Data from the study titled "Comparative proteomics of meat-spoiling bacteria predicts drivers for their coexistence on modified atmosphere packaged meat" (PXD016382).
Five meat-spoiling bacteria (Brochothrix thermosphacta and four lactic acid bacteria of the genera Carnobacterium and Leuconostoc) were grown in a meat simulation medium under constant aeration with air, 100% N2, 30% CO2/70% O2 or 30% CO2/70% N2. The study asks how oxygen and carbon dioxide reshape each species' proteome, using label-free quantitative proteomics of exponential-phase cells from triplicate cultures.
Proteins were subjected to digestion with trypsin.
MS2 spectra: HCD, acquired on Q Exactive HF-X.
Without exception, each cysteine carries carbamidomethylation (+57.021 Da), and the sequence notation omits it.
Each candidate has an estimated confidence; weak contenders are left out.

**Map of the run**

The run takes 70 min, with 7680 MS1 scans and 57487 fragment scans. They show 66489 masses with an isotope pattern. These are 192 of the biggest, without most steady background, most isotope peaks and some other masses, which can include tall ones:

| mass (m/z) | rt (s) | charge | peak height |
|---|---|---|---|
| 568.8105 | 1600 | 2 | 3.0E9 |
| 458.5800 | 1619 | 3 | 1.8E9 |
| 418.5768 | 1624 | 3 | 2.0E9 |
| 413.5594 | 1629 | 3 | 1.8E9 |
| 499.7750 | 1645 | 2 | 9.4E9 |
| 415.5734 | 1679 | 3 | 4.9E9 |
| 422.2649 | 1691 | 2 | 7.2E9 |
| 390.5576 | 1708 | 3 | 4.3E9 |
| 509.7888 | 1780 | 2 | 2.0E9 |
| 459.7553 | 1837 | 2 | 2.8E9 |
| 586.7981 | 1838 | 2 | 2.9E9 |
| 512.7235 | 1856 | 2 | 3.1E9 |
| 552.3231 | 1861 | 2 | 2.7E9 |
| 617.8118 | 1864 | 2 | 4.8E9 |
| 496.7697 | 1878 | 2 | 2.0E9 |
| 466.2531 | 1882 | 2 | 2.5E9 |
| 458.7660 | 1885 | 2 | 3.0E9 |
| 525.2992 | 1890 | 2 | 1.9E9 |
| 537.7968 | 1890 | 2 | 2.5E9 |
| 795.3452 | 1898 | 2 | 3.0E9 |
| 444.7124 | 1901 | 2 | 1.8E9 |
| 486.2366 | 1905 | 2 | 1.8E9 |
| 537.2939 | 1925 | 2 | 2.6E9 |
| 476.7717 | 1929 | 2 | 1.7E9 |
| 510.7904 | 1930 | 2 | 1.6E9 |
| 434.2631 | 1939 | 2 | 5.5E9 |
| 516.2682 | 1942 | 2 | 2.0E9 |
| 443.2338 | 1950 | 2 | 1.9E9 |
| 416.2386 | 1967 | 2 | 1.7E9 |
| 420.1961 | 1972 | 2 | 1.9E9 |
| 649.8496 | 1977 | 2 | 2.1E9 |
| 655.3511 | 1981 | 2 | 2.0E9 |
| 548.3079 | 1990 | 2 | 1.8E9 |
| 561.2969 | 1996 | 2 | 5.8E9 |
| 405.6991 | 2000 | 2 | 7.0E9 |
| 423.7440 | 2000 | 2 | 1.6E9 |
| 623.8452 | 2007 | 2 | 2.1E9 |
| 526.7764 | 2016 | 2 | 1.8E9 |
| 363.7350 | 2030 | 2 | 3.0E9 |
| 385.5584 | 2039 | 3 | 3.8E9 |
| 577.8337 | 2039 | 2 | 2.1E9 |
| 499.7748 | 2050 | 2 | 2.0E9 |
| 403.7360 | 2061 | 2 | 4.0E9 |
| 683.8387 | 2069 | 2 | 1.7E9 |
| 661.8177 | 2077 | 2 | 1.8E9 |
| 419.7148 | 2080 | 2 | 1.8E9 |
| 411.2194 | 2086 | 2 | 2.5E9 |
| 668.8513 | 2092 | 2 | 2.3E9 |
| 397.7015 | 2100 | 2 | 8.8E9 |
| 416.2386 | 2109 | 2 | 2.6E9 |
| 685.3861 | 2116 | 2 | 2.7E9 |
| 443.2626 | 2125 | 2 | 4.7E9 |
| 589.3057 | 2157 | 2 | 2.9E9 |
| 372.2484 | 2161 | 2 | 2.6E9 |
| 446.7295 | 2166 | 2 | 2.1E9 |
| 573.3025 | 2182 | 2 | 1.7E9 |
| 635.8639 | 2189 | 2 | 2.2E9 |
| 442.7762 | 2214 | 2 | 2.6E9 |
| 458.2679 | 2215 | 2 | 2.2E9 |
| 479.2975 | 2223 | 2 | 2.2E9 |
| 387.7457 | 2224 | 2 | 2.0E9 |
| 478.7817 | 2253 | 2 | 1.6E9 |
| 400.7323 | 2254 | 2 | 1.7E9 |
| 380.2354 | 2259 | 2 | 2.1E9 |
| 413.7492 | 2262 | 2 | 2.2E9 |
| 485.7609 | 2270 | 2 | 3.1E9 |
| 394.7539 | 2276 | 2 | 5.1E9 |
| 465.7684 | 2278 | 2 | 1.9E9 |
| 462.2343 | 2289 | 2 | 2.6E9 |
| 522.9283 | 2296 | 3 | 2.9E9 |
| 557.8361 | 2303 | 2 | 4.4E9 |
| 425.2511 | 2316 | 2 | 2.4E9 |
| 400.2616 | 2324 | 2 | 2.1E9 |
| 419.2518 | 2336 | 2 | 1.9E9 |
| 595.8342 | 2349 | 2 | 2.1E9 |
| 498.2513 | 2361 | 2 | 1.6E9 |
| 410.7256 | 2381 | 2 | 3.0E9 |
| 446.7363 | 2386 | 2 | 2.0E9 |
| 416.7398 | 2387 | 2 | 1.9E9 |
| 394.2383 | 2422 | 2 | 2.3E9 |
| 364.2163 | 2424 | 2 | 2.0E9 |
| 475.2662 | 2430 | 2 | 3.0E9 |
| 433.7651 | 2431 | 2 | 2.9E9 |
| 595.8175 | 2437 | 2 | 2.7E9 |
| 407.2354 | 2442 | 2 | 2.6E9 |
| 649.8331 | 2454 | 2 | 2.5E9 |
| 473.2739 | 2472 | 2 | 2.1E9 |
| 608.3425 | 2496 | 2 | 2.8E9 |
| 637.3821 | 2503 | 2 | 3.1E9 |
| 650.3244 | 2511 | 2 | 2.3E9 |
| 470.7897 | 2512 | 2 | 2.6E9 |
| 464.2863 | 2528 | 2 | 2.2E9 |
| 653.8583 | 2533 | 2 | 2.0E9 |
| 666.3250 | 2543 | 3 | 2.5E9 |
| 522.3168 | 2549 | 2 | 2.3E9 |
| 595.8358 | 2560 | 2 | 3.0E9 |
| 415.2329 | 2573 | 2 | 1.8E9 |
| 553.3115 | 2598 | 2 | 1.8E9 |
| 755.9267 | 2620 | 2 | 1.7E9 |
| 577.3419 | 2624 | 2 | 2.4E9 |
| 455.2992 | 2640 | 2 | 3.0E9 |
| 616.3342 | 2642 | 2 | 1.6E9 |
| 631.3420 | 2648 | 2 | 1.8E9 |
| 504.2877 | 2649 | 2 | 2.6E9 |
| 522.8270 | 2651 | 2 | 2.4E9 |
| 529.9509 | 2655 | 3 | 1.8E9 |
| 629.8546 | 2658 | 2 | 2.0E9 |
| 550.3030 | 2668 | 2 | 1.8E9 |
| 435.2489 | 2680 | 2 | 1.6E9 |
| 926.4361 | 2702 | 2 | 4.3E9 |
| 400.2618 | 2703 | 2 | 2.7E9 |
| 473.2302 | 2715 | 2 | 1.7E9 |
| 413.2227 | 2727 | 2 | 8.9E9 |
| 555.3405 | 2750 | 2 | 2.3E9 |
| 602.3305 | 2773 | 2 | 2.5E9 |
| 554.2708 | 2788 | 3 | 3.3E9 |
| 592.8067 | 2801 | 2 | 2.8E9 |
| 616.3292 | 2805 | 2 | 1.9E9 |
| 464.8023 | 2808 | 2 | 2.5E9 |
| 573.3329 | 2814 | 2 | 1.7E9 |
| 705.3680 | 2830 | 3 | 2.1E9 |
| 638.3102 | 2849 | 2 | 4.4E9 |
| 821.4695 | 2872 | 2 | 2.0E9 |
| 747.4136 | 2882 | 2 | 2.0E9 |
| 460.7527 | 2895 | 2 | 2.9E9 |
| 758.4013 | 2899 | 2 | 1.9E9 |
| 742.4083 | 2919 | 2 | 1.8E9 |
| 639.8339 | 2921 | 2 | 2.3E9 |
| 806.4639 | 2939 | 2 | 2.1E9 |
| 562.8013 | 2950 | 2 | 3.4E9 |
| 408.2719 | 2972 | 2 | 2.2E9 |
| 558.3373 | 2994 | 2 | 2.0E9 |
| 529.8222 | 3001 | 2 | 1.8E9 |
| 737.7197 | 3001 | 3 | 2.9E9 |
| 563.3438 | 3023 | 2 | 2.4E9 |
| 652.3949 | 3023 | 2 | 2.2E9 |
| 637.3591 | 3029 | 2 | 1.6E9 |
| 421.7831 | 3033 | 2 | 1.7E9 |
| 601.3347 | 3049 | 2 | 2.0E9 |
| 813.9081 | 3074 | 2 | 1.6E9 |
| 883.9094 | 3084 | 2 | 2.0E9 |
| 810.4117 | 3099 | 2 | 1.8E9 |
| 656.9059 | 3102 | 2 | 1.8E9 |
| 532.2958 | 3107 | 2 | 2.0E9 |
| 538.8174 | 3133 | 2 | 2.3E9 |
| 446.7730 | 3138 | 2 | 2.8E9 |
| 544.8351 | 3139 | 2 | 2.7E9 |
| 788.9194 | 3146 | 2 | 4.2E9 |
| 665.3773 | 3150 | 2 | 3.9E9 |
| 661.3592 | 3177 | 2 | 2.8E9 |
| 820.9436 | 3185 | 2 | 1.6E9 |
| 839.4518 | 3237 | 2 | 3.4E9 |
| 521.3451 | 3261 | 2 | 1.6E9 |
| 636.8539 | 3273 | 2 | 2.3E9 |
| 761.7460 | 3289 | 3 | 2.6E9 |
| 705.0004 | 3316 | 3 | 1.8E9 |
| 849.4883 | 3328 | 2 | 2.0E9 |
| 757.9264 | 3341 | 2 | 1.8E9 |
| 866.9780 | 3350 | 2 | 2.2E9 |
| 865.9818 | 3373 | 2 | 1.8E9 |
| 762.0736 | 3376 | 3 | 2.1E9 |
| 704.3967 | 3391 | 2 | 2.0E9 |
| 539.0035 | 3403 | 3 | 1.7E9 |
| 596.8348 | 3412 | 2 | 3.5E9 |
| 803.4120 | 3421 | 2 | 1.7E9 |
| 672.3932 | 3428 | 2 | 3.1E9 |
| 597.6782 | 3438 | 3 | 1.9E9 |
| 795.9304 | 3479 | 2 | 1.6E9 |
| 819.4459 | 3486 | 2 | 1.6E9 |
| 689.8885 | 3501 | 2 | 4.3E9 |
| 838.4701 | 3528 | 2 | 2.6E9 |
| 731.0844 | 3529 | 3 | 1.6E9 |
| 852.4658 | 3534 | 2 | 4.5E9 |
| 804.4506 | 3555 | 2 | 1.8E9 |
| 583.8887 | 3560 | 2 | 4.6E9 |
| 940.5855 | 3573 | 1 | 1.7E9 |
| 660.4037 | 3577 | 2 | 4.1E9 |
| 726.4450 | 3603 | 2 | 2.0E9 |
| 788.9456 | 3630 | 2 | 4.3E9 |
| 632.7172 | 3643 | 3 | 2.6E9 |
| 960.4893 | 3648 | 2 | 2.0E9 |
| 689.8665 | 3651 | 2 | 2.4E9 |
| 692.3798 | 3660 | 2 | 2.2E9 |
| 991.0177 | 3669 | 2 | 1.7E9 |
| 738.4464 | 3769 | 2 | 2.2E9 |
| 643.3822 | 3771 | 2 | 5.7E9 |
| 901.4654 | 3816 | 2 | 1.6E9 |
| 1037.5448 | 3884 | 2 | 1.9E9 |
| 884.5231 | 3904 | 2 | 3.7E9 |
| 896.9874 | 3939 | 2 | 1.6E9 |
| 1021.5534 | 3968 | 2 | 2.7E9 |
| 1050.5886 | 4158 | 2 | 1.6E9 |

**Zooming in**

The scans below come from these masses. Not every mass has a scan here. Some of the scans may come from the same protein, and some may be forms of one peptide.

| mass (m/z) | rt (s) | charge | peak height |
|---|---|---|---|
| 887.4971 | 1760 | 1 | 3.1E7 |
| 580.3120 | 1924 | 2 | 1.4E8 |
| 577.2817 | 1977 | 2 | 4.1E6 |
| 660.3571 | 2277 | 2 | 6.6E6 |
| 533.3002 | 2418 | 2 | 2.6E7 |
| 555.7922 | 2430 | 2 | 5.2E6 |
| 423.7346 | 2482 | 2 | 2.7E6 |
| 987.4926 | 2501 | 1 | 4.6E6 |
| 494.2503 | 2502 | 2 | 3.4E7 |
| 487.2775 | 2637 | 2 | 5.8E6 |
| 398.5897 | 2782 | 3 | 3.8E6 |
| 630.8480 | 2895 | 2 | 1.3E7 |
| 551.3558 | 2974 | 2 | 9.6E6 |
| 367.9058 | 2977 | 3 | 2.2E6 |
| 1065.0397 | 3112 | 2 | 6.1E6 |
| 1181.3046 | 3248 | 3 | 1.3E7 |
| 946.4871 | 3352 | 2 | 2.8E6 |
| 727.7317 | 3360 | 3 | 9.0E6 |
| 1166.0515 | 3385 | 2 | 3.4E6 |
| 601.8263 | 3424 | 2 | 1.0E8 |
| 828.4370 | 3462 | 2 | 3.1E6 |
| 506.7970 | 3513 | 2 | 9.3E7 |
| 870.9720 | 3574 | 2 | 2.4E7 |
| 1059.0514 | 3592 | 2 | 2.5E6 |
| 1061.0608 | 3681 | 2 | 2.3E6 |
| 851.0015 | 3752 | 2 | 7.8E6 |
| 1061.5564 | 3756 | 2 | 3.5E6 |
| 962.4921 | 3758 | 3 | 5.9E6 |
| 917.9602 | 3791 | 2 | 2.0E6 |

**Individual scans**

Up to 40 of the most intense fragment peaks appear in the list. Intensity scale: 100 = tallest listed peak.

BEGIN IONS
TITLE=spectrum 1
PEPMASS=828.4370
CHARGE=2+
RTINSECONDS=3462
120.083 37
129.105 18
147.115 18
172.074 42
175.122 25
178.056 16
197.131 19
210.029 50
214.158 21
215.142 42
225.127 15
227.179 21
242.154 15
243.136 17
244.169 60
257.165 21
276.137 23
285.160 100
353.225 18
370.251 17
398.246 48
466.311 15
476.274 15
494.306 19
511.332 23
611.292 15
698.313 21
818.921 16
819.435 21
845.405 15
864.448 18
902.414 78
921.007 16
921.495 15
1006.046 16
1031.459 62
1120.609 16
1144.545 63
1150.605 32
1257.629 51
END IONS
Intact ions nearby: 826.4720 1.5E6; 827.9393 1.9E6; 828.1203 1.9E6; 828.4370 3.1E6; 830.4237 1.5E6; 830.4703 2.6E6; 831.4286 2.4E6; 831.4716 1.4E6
Peak identities: 175.122 is y1; 611.292 is y5; 902.414 is y8; 1031.459 is y9; 1144.545 is y10; 1257.629 is y11; 172.074 is b2; 285.160 is b3; 398.246 is b4; 511.332 is b5; 494.306 is b5-NH3; 257.165 is a3; 370.251 is a4; 215.142 is LE-CO internal; 225.127 is LE-H2O internal; 227.179 is II internal; 243.136 is LE internal; 120.083 is immonium F
Peptide: GNIILLEGFSGSYER as its M+1 isotope (99%)

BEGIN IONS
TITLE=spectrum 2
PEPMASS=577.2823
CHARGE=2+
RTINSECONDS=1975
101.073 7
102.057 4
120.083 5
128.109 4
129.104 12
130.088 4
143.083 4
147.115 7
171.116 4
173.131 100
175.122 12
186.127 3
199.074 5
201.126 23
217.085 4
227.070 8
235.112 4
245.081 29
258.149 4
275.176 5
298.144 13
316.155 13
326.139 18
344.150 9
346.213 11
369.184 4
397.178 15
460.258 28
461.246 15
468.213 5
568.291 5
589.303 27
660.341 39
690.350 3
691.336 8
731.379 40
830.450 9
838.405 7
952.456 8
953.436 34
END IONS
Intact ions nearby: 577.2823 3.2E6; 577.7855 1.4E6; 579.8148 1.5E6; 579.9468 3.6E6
Peak identities: 147.115 is y1; 275.176 is y2; 346.213 is y3; 461.246 is y4; 691.336 is y6; 838.405 is y7; 953.436 is y8; 201.126 is b2; 316.155 is b3; 129.104 is y1-H2O; 130.088 is y1-NH3; 258.149 is y2-NH3; 468.213 is y8-H2O++; 298.144 is b3-H2O; 173.131 is a2; 217.085 is EN(deam)-CO internal; 227.070 is EN(deam)-H2O internal; 245.081 is EN(deam) internal; 101.073 is immonium Q; 102.057 is immonium E; 120.083 is immonium F
Peptide: TVDFTEN(deam)AQK (35%)

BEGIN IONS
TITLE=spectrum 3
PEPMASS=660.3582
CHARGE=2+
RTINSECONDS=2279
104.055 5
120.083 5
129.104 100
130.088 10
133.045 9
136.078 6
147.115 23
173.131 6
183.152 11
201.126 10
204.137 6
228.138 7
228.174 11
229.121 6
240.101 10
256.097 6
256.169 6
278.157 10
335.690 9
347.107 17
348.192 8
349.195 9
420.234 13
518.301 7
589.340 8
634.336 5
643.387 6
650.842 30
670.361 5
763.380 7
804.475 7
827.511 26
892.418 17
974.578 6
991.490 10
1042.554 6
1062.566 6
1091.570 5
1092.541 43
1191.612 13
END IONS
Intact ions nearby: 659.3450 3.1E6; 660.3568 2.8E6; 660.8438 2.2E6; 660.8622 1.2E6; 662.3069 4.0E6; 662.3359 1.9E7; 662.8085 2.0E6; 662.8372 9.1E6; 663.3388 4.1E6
Peak identities: none
Peptide: not identified

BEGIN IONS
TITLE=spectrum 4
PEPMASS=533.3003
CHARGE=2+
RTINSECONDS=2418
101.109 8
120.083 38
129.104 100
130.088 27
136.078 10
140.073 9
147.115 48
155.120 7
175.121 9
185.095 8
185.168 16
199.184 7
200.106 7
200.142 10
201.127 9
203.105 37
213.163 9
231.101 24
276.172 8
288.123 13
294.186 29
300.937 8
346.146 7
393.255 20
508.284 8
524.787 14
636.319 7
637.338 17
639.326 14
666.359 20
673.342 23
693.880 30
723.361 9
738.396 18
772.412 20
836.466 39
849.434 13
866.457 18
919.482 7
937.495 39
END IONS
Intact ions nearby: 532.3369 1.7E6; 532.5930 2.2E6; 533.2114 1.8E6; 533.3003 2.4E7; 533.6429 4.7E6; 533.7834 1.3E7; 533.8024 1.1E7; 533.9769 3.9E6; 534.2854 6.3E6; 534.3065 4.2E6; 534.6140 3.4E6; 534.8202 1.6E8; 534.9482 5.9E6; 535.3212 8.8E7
Peak identities: 147.115 is y1; 294.186 is y2; 393.255 is y3; 508.284 is y4; 639.326 is y5; 738.396 is y6; 866.457 is y7; 937.495 is y8; 200.142 is b2; 673.342 is b6; 772.412 is b7; 919.482 is b8; 129.104 is y1-H2O; 130.088 is y1-NH3; 849.434 is y7-NH3; 101.109 is a1; 524.787 is precursor-NH3++; 200.106 is AQ internal; 346.146 is VMD internal; 120.083 is immonium F
Peptide: KAQVMDVFK (99%)

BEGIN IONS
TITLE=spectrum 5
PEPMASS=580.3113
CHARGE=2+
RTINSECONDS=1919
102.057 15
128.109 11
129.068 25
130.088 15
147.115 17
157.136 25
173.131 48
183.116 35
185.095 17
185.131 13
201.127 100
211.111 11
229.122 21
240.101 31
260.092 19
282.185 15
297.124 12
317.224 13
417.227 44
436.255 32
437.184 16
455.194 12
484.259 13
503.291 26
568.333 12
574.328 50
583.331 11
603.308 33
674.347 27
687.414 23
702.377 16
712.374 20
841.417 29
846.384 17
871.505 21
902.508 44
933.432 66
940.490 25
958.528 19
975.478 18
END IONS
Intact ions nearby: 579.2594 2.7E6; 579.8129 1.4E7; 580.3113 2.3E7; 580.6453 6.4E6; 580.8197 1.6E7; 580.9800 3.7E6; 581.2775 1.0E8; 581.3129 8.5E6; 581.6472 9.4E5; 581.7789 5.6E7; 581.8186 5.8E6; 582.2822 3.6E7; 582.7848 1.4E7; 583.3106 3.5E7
Peak identities: 147.115 is y1; 317.224 is y3; 503.291 is y5; 574.328 is y6; 687.414 is y7; 902.508 is y10; 130.088 is y1-NH3; 240.101 is b2-H2O; 297.124 is b3-H2O; 455.194 is b5-H2O; 102.057 is a1
Peptide: EQGGTIAGEGIK (99%)

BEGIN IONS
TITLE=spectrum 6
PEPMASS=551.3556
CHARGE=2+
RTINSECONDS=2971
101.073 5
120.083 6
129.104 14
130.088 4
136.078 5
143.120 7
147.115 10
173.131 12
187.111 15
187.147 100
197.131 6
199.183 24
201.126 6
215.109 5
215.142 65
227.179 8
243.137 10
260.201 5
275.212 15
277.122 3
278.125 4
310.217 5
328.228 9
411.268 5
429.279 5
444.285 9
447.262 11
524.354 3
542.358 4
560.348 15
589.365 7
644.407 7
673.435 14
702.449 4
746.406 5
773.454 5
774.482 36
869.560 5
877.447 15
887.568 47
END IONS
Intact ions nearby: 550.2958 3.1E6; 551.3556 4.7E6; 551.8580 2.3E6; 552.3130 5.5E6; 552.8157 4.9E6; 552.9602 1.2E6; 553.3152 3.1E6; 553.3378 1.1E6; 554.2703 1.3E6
Peak identities: 147.115 is y1; 275.212 is y2; 447.262 is y4; 560.348 is y5; 673.435 is y6; 774.482 is y7; 887.568 is y8; 444.285 is y8++; 215.142 is b2; 328.228 is b3; 429.279 is b4; 542.358 is b5; 129.104 is y1-H2O; 130.088 is y1-NH3; 869.560 is y8-H2O; 197.131 is b2-H2O; 310.217 is b3-H2O; 411.268 is b4-H2O; 524.354 is b5-H2O; 187.147 is a2; 199.183 is LL-CO internal; 227.179 is LL internal
Peptide: TLLTLLGDKK (99%)

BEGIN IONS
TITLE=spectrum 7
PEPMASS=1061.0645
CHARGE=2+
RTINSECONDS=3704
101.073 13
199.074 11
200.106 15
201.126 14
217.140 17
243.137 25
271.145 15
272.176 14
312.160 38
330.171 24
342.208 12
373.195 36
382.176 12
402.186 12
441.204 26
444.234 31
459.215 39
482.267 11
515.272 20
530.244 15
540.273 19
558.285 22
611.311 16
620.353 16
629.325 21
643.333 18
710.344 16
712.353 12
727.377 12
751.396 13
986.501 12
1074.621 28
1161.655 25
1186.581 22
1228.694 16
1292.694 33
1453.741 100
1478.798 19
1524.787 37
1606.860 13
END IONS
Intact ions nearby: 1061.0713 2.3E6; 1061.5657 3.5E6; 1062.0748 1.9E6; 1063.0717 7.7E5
Peak identities: 620.353 is y5; 751.396 is y6; 1074.621 is y9; 1161.655 is y10; 1292.694 is y11; 1478.798 is y13; 1606.860 is y15; 373.195 is b3; 444.234 is b4; 515.272 is b5; 643.333 is b7; 1228.694 is y11-CH4SO; 712.353 is b8-H2O; 217.140 is a2; 200.106 is AAG internal; 271.145 is QAA internal; 101.073 is immonium Q
Peptide: MIQAAGASVMSPLLMNVM(ox)LK (90%)

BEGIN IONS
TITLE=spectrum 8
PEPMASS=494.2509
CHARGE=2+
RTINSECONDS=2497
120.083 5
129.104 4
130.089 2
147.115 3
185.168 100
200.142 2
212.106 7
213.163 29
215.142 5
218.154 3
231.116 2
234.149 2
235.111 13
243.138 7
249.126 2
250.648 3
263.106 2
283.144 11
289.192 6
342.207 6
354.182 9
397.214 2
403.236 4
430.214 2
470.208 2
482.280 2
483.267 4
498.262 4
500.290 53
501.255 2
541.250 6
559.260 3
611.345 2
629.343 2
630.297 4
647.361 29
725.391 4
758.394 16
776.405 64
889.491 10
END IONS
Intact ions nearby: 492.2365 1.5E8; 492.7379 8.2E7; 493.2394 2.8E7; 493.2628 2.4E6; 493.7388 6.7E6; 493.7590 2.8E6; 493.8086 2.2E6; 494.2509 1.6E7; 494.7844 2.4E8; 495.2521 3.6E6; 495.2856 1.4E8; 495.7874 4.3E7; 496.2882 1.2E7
Peak identities: 147.115 is y1; 234.149 is y2; 397.214 is y3; 498.262 is y4; 611.345 is y5; 725.391 is y6; 263.106 is b2; 129.104 is y1-H2O; 130.089 is y1-NH3; 235.111 is a2; 120.083 is immonium F
Peptide: DFNITYSK (90%)
Looks chimeric with: VIEFPNAAK (2+), giving 213.163 is b2; 218.154 is y2; 289.192 is y3; 342.207 is b3; 403.236 is y4; 500.290 is y5; 647.361 is y6; 776.405 is y7; 889.491 is y8

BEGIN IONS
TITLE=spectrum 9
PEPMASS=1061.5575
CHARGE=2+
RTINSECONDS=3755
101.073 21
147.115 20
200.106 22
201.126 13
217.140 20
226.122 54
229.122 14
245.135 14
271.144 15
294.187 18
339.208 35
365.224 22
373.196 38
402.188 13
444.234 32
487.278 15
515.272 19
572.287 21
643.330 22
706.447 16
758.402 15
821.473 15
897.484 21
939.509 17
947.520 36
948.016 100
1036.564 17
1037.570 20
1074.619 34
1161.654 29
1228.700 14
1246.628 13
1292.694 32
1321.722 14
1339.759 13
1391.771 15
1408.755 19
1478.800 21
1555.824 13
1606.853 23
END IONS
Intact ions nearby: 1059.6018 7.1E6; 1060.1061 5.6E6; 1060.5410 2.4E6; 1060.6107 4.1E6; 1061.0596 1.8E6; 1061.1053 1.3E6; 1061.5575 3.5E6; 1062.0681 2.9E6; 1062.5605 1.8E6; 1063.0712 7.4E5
Peak identities: 147.115 is y1; 1074.619 is y9; 1161.654 is y10; 1292.694 is y11; 1391.771 is y12; 1478.800 is y13; 1606.853 is y15; 245.135 is b2; 373.196 is b3; 444.234 is b4; 515.272 is b5; 643.330 is b7; 1228.700 is y11-CH4SO; 217.140 is a2; 487.278 is a5; 200.106 is AAG internal; 271.144 is QAA internal; 101.073 is immonium Q
Peptide: MIQAAGASVMSPLLM(ox)NVMLK as its M+1 isotope (60%); MIQAAGASVMSPLLMNVM(ox)LK as its M+1 isotope (30%)
The doubt is over which residue is modified.

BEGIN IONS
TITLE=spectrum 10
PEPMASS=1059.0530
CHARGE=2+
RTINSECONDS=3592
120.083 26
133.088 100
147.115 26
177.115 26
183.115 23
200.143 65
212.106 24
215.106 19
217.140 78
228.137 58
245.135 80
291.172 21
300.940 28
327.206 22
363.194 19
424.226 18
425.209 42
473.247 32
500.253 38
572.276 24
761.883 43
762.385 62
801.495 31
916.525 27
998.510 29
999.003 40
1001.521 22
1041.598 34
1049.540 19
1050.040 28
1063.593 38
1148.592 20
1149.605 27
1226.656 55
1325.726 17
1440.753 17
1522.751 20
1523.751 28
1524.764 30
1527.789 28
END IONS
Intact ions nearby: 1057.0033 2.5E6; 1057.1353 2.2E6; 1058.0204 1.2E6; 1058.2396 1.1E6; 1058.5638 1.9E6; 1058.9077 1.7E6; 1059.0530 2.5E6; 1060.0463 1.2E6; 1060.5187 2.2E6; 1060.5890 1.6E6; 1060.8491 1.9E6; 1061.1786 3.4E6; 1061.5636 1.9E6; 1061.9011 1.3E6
Peak identities: 147.115 is y1; 801.495 is y8; 916.525 is y9; 1063.593 is y10; 1226.656 is y11; 1325.726 is y12; 1440.753 is y13; 1527.789 is y14; 228.137 is b2; 327.206 is b3; 424.226 is b4-H2O; 425.209 is b4-NH3; 572.276 is b5-NH3; 200.143 is a2; 1049.540 is precursor-H2O++; 1050.040 is precursor-NH3++; 120.083 is immonium F
Peptide: QVVDFSDVYFDGGQSLLVK as its M+1 isotope (99%)

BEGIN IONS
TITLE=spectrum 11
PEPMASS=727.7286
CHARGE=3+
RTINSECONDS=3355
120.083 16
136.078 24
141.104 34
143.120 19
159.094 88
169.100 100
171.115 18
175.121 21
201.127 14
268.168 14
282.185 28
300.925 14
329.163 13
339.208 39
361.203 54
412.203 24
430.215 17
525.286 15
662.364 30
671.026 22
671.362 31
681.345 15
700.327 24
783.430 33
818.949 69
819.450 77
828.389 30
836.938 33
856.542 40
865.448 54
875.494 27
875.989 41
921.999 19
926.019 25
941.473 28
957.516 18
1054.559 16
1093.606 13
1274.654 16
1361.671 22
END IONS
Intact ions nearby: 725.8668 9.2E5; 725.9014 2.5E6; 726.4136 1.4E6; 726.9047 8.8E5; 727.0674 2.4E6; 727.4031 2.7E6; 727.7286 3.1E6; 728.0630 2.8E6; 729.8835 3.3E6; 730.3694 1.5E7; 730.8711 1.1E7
Peak identities: 175.121 is y1; 361.203 is y2; 700.327 is y5; 828.389 is y6; 941.473 is y7; 1054.559 is y8; 1274.654 is y10; 1361.671 is y11; 681.345 is y11++; 836.938 is y14++; 865.448 is y15++; 921.999 is y16++; 957.516 is y17++; 671.026 is y18+++; 171.115 is b2; 268.168 is b3; 339.208 is b4; 143.120 is a2; 141.104 is AP-CO internal; 169.100 is AP internal; 201.127 is LS internal; 282.185 is PAI internal; 136.078 is immonium Y; 159.094 is immonium W; 671.362 is y18+++ iso1
Peptide: VAPAIGPTLSGYIIQSHDWR (99%)

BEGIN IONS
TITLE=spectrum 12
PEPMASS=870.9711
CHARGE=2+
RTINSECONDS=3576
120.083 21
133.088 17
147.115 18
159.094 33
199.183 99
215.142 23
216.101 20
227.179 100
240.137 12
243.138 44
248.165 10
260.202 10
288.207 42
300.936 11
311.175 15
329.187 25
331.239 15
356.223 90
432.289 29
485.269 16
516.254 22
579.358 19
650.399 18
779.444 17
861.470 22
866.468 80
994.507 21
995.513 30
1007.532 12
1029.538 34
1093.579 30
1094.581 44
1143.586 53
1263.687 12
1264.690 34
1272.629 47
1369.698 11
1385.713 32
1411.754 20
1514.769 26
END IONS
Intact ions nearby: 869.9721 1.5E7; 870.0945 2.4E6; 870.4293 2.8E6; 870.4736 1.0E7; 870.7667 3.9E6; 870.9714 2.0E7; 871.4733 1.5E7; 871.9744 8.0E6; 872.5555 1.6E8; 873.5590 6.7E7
Peak identities: 147.115 is y1; 260.202 is y2; 331.239 is y3; 432.289 is y4; 579.358 is y5; 650.399 is y6; 779.444 is y7; 866.468 is y8; 1029.538 is y9; 1143.586 is y10; 1272.629 is y11; 1385.713 is y12; 1514.769 is y13; 227.179 is b2; 356.223 is b3; 199.183 is a2; 215.142 is LE-CO internal; 243.138 is LE internal; 485.269 is LELE internal; 120.083 is immonium F
Peptide: ILELENYSEAFTALK (99%)
Looks chimeric with: QSLFGIVQGGVYSDLR (2+), giving 216.101 is b2; 288.207 is y2; 329.187 is b3; 994.507 is y9; 1093.579 is y10; 1263.687 is y12

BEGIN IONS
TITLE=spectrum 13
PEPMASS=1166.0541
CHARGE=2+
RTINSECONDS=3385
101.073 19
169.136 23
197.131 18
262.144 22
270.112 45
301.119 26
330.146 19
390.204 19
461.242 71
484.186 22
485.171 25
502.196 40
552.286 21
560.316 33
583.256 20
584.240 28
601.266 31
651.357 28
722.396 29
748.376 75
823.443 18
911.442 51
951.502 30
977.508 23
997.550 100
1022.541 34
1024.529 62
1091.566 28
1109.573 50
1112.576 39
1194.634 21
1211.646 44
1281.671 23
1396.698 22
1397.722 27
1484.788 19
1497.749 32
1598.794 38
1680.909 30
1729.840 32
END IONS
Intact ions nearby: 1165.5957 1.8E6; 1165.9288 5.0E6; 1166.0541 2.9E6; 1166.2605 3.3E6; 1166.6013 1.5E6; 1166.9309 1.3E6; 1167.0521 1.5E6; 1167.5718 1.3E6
Peak identities: 262.144 is y2; 390.204 is y3; 461.242 is y4; 560.316 is y5; 748.376 is y7; 911.442 is y8; 1024.529 is y9; 1194.634 is y11; 1281.671 is y12; 1396.698 is y13; 1497.749 is y14; 1598.794 is y15; 1729.840 is y16; 330.146 is b3; 502.196 is b5; 601.266 is b6; 484.186 is b5-H2O; 485.171 is b5-NH3; 583.256 is b6-H2O; 584.240 is b6-NH3; 301.119 is QGD internal; 101.073 is immonium Q
Peptide: SNQGDVMTTDSGILYGMVAQDK as its M+1 isotope (99%)

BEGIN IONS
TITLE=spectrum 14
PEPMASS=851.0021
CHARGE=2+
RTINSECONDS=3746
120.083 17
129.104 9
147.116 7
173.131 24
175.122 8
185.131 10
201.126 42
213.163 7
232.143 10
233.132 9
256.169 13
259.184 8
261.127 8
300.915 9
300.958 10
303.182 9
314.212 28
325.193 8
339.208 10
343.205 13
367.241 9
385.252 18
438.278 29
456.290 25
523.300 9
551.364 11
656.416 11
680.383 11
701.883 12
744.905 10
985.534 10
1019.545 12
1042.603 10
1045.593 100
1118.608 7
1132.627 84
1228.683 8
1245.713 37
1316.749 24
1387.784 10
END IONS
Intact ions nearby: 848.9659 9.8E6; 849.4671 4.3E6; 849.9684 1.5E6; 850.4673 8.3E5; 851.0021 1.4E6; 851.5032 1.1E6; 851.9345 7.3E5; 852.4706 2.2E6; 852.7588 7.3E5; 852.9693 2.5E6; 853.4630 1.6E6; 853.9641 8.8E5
Peak identities: 175.122 is y1; 232.143 is y2; 303.182 is y3; 1045.593 is y10; 523.300 is y10++; 1132.627 is y11; 1245.713 is y12; 1316.749 is y13; 1387.784 is y14; 201.126 is b2; 314.212 is b3; 385.252 is b4; 456.290 is b5; 1228.683 is y12-NH3; 367.241 is b4-H2O; 438.278 is b5-H2O; 551.364 is b6-H2O; 173.131 is a2; 185.131 is LA internal; 213.163 is VL internal; 256.169 is LAA internal; 343.205 is AALS internal; 120.083 is immonium F
Peptide: TVLAALSPNFGTLLAGR (99%)

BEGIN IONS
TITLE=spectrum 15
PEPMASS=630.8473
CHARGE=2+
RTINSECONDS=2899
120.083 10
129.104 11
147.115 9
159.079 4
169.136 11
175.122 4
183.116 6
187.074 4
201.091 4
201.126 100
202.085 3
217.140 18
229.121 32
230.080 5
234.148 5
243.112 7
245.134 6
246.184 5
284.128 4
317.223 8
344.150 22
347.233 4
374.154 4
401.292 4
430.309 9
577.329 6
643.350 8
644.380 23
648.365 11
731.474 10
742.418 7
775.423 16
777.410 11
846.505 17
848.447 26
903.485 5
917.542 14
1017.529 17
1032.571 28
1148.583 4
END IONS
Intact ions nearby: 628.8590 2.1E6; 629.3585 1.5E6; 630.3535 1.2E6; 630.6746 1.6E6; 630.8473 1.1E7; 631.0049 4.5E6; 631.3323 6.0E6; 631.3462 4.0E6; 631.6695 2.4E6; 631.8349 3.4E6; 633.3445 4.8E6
Peak identities: 147.115 is y1; 246.184 is y2; 317.223 is y3; 430.309 is y4; 731.474 is y7; 846.505 is y8; 917.542 is y9; 1032.571 is y10; 229.121 is b2; 344.150 is b3; 129.104 is y1-H2O; 201.126 is a2; 159.079 is DA-CO internal; 187.074 is DA internal
Peptide: DLDADTTVLAVK (99%)
Looks chimeric with: ANKTDLVNSVAEATELSK (3+), giving 234.148 is y2; 347.233 is y3; 577.329 is y5; 643.350 is b6; 648.365 is y6; 742.418 is b7; 777.410 is y7; 848.447 is y8

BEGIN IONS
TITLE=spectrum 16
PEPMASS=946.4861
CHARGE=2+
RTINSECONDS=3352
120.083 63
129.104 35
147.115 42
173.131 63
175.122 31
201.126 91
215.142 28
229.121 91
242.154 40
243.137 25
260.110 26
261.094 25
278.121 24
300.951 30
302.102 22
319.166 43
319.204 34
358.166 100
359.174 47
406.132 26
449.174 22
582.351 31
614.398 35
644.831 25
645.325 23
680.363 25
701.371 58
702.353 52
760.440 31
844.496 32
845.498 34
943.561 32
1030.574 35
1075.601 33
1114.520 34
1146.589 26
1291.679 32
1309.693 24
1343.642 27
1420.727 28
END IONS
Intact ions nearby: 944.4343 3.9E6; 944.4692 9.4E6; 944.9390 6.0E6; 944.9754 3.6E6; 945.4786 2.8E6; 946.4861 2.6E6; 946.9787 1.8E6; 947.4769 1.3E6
Peak identities: none
Peptide: unidentified

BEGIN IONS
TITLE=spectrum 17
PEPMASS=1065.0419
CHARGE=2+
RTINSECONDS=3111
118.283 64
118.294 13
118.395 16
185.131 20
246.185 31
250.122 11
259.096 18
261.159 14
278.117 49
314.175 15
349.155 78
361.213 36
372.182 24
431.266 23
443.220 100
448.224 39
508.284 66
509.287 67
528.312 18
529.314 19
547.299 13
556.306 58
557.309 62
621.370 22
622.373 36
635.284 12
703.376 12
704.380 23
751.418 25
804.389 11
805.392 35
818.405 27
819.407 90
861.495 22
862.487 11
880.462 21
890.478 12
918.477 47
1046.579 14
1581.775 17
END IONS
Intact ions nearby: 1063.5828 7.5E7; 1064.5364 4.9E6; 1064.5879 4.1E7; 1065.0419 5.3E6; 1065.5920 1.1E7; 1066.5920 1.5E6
Peak identities: 261.159 is y2; 431.266 is y4; 861.495 is y8; 1581.775 is y15; 278.117 is b2; 349.155 is b3; 448.224 is b4; 547.299 is b5; 250.122 is a2
Peptide: NYAVVGGNFTDEPYGIAVNK as its M+1 isotope (90%)

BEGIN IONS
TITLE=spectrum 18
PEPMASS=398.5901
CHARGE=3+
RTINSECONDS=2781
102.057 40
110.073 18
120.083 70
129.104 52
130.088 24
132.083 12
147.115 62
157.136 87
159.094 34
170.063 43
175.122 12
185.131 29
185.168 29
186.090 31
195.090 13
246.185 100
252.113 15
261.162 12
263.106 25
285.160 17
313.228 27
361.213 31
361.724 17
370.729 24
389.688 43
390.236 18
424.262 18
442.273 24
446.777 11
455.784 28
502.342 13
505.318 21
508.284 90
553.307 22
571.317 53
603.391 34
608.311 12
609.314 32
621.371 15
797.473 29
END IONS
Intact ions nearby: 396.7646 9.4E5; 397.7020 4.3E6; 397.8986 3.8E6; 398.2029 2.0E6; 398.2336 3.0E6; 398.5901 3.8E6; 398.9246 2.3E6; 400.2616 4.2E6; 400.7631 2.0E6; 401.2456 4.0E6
Peak identities: 175.122 is y1; 502.342 is y4; 603.391 is y5; 370.729 is y6++; 797.473 is y7; 455.784 is y8++; 505.318 is y9++; 185.131 is b2; 361.724 is y6-H2O++; 390.236 is y7-H2O++; 446.777 is y8-H2O++; 157.136 is a2; 110.073 is immonium H
Peptide: AIVLGHTITIR (99%)
Looks chimeric with: KAIEEIFDVK (3+), giving 147.115 is y1; 246.185 is y2; 313.228 is b3; 361.213 is y3; 442.273 is b4; 508.284 is y4; 571.317 is b5; 621.371 is y5

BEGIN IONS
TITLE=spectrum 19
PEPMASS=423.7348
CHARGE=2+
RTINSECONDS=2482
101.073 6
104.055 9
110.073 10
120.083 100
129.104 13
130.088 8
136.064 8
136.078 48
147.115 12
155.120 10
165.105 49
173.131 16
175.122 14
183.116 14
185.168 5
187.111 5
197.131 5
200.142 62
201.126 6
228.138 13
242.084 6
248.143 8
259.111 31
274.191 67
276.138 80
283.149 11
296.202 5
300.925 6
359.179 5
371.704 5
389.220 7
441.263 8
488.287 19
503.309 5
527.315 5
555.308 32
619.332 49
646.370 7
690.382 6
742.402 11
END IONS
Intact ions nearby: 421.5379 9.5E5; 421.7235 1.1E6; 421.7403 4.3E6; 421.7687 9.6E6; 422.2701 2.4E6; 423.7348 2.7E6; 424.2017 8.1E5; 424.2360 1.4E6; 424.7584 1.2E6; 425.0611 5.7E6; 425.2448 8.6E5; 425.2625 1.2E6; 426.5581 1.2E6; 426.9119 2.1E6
Peak identities: 175.122 is y1; 274.191 is y2; 389.220 is y3; 488.287 is y4; 619.332 is y5; 228.138 is b2; 359.179 is b3; 200.142 is a2; 104.055 is immonium M
Peptide: NLMVDVR (99%)

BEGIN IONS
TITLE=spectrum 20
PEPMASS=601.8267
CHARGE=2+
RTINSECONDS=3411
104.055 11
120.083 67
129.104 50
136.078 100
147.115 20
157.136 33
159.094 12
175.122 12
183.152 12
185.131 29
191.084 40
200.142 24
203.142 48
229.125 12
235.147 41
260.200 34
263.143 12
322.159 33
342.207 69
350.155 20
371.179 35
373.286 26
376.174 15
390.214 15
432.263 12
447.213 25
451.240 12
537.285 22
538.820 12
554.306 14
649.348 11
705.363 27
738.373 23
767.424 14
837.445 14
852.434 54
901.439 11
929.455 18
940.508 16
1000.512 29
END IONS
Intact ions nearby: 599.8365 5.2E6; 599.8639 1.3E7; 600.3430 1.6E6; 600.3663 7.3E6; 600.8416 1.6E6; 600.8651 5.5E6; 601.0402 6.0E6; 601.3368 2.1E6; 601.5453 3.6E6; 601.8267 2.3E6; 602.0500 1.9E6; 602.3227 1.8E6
Peak identities: 203.142 is y2; 649.348 is y6; 940.508 is y8; 263.143 is b2; 554.306 is b4; 1000.512 is b8; 185.131 is y2-H2O; 235.147 is a2; 376.174 is PMF internal; 447.213 is PMFA internal; 104.055 is immonium M; 120.083 is immonium F; 136.078 is immonium Y
Peptide: VYKYPMFALA (65%)

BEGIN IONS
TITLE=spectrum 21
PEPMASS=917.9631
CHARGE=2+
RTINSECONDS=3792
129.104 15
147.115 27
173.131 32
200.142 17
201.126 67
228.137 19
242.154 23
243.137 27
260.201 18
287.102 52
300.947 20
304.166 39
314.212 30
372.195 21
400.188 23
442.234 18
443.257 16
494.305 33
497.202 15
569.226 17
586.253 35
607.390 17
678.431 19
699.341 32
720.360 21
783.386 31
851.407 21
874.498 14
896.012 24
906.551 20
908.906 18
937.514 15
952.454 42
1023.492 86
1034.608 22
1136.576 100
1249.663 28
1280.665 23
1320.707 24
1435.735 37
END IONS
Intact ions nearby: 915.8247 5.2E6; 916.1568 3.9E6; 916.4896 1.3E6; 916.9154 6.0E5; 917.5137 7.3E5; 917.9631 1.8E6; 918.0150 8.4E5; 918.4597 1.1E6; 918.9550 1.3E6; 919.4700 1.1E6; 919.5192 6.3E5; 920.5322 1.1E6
Peak identities: 304.166 is y2; 720.360 is y6; 851.407 is y7; 952.454 is y8; 1023.492 is y9; 1136.576 is y10; 1249.663 is y11; 1320.707 is y12; 1435.735 is y13; 287.102 is b3; 400.188 is b4; 586.253 is b6; 699.341 is b7; 497.202 is b5-H2O; 569.226 is b6-NH3; 372.195 is a4; 173.131 is SI-CO internal; 200.142 is NI-CO internal; 201.126 is SI internal; 228.137 is NI internal
Peptide: N(deam)GNIDAIIATMSITDER (80%); NGN(deam)IDAIIATMSITDER (20%)
The doubt is over which residue is modified.

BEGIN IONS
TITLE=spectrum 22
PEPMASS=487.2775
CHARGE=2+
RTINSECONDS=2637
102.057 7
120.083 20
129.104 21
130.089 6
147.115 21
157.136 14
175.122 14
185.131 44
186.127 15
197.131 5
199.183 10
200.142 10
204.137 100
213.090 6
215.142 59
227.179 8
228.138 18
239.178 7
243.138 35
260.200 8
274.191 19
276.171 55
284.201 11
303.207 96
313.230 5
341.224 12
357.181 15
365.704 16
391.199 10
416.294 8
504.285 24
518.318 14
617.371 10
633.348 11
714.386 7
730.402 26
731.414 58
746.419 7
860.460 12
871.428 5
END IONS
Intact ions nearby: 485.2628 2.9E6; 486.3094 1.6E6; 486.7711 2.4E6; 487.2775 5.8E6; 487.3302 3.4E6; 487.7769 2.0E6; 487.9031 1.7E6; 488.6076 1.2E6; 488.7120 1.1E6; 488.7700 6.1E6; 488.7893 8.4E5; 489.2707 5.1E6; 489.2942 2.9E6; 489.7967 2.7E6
Peak identities: 175.122 is y1; 276.171 is y2; 391.199 is y3; 504.285 is y4; 617.371 is y5; 731.414 is y6; 860.460 is y7; 243.138 is b2; 357.181 is b3; 714.386 is y6-NH3; 215.142 is a2; 341.224 is NIL internal; 102.057 is immonium E
Peptide: LENILDTR (99%)

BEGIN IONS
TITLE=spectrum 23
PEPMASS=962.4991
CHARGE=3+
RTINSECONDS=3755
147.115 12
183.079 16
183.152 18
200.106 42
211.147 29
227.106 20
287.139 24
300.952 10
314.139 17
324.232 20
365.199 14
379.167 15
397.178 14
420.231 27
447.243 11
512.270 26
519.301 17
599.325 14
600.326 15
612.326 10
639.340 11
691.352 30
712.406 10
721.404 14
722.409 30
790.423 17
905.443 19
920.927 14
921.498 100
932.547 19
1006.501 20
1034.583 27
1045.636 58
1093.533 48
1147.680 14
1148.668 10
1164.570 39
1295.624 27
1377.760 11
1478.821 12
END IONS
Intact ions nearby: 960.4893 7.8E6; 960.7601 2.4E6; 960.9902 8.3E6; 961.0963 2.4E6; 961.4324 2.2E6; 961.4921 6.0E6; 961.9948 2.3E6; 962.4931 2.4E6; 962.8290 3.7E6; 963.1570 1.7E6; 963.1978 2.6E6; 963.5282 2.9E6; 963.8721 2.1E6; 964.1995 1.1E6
Peak identities: 147.115 is y1; 420.231 is y3; 519.301 is y4; 691.352 is y6; 790.423 is y7; 905.443 is y8; 1006.501 is y9; 1093.533 is y10; 1164.570 is y11; 1295.624 is y12; 920.927 is y17++; 365.199 is b3; 512.270 is b4; 722.409 is b6; 932.547 is b8; 1045.636 is b9; 721.404 is b13-H2O++; 183.152 is PI-CO internal; 211.147 is PI internal; 227.106 is PE internal; 314.139 is PES internal; 324.232 is IPL internal
Peptide: INHFPIPLLPESTMMASTDVGDVSWK (90%)
Looks chimeric with: AQSPININVGETALTTELLPLTYHYK (3+), giving 200.106 is b2; 287.139 is b3; 447.243 is y3; 921.498 is y7; 1034.583 is y8; 1377.760 is y11; 1478.821 is y12

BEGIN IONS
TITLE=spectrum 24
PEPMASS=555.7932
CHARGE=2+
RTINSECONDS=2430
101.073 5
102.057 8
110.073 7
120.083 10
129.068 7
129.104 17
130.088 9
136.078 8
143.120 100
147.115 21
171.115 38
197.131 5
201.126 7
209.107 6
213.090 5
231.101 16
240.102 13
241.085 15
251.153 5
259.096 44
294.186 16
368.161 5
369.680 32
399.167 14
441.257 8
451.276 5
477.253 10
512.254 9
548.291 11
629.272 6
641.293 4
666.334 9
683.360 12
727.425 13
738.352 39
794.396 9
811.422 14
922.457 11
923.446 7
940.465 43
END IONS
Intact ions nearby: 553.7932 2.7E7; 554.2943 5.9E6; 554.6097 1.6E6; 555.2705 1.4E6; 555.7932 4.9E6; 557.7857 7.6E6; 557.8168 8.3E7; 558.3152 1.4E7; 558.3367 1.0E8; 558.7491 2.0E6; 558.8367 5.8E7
Peak identities: 147.115 is y1; 294.186 is y2; 441.257 is y3; 683.360 is y5; 811.422 is y6; 940.465 is y7; 171.115 is b2; 129.104 is y1-H2O; 130.088 is y1-NH3; 666.334 is y5-NH3; 794.396 is y6-NH3; 922.457 is y7-H2O; 923.446 is y7-NH3; 143.120 is a2; 101.073 is immonium Q; 102.057 is immonium E; 120.083 is immonium F
Peptide: AVEQQNFFK (99%)

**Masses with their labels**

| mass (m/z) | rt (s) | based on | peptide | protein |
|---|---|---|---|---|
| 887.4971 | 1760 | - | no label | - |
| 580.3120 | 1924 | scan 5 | EQGGTIAGEGIK | ykuP |
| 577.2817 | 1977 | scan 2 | TVDFTEN(deam)AQK (only a guess) | Putative chaperone involved in Fe-S cluster assembly (A0A2X0S2B7), if the peptide is right |
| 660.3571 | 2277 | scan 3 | no label | - |
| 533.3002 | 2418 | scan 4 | KAQVMDVFK | abgB |
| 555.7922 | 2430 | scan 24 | AVEQQNFFK | LD-carboxypeptidase (A0A1D2LEM5) |
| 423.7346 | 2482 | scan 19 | NLMVDVR | murQ |
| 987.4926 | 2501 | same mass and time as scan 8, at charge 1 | DFNITYSK | MFS transporter (A0A1D2LPV2) |
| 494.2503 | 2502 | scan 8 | DFNITYSK | MFS transporter (A0A1D2LPV2) |
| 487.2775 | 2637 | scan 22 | LENILDTR | MFS transporter (A0A1D2LPV2) |
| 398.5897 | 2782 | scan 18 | AIVLGHTITIR | LD-carboxypeptidase (A0A1D2LEM5) |
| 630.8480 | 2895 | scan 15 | DLDADTTVLAVK | glnH |
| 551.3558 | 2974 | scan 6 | TLLTLLGDKK | abgB |
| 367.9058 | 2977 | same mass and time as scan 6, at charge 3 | TLLTLLGDKK | abgB |
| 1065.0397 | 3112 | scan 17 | NYAVVGGNFTDEPYGIAVNK as its M+1 isotope | glnH |
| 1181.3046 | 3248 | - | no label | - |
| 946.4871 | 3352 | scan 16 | no label | - |
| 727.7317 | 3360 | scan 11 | VAPAIGPTLSGYIIQSHDWR | MFS transporter (A0A1D2LPV2) |
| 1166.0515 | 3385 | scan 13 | SNQGDVMTTDSGILYGMVAQDK as its M+1 isotope | glnH |
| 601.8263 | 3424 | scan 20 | VYKYPMFALA (uncertain) | MFS transporter (A0A1D2LPV2), if the peptide is right |
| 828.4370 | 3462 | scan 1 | GNIILLEGFSGSYER as its M+1 isotope | LD-carboxypeptidase (A0A1D2LEM5) |
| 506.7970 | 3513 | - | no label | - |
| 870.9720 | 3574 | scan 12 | ILELENYSEAFTALK | glnH |
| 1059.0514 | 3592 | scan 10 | QVVDFSDVYFDGGQSLLVK as its M+1 isotope | glnH |
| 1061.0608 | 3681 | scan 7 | MIQAAGASVMSPLLMNVM(ox)LK | MFS transporter (A0A1D2LPV2) |
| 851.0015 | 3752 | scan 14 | TVLAALSPNFGTLLAGR | MFS transporter (A0A1D2LPV2) |
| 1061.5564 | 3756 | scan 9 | MIQAAGASVMSPLLM(ox)NVMLK as its M+1 isotope (site uncertain) | MFS transporter (A0A1D2LPV2) |
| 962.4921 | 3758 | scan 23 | INHFPIPLLPESTMMASTDVGDVSWK | abgB |
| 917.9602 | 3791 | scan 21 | N(deam)GNIDAIIATMSITDER (site uncertain) | glnH |

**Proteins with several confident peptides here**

- Scans 1, 18 and 24: 3 peptides of LD-carboxypeptidase (CNY62_07955, A0A1D2LEM5). These scans cover residues 137-145, 193-207 and 271-281 of its 282 residues.
- Scans 4, 6 and 23: 3 peptides of p-aminobenzoyl-glutamate hydrolase subunit B (abgB, A0A2X0QIE0). These scans cover residues 260-268 and 348-383 of its 465 residues.
- Scans 7, 8, 9, 11, 14 and 22: 5 peptides of MFS transporter (BTBSAS_140047, A0A1D2LPV2). These scans cover residues 42-49, 92-128, 148-167 and 188-195 of its 493 residues. Scan 20 may belong here too.
- Scans 10, 12, 13, 15, 17 and 21: 6 peptides of Glutamine ABC transporter (Glutamine-binding lipoprotein) (glnH, A0A2X0S2C1). These scans cover residues 97-113, 115-133, 143-154 and 171-227 of its 261 residues.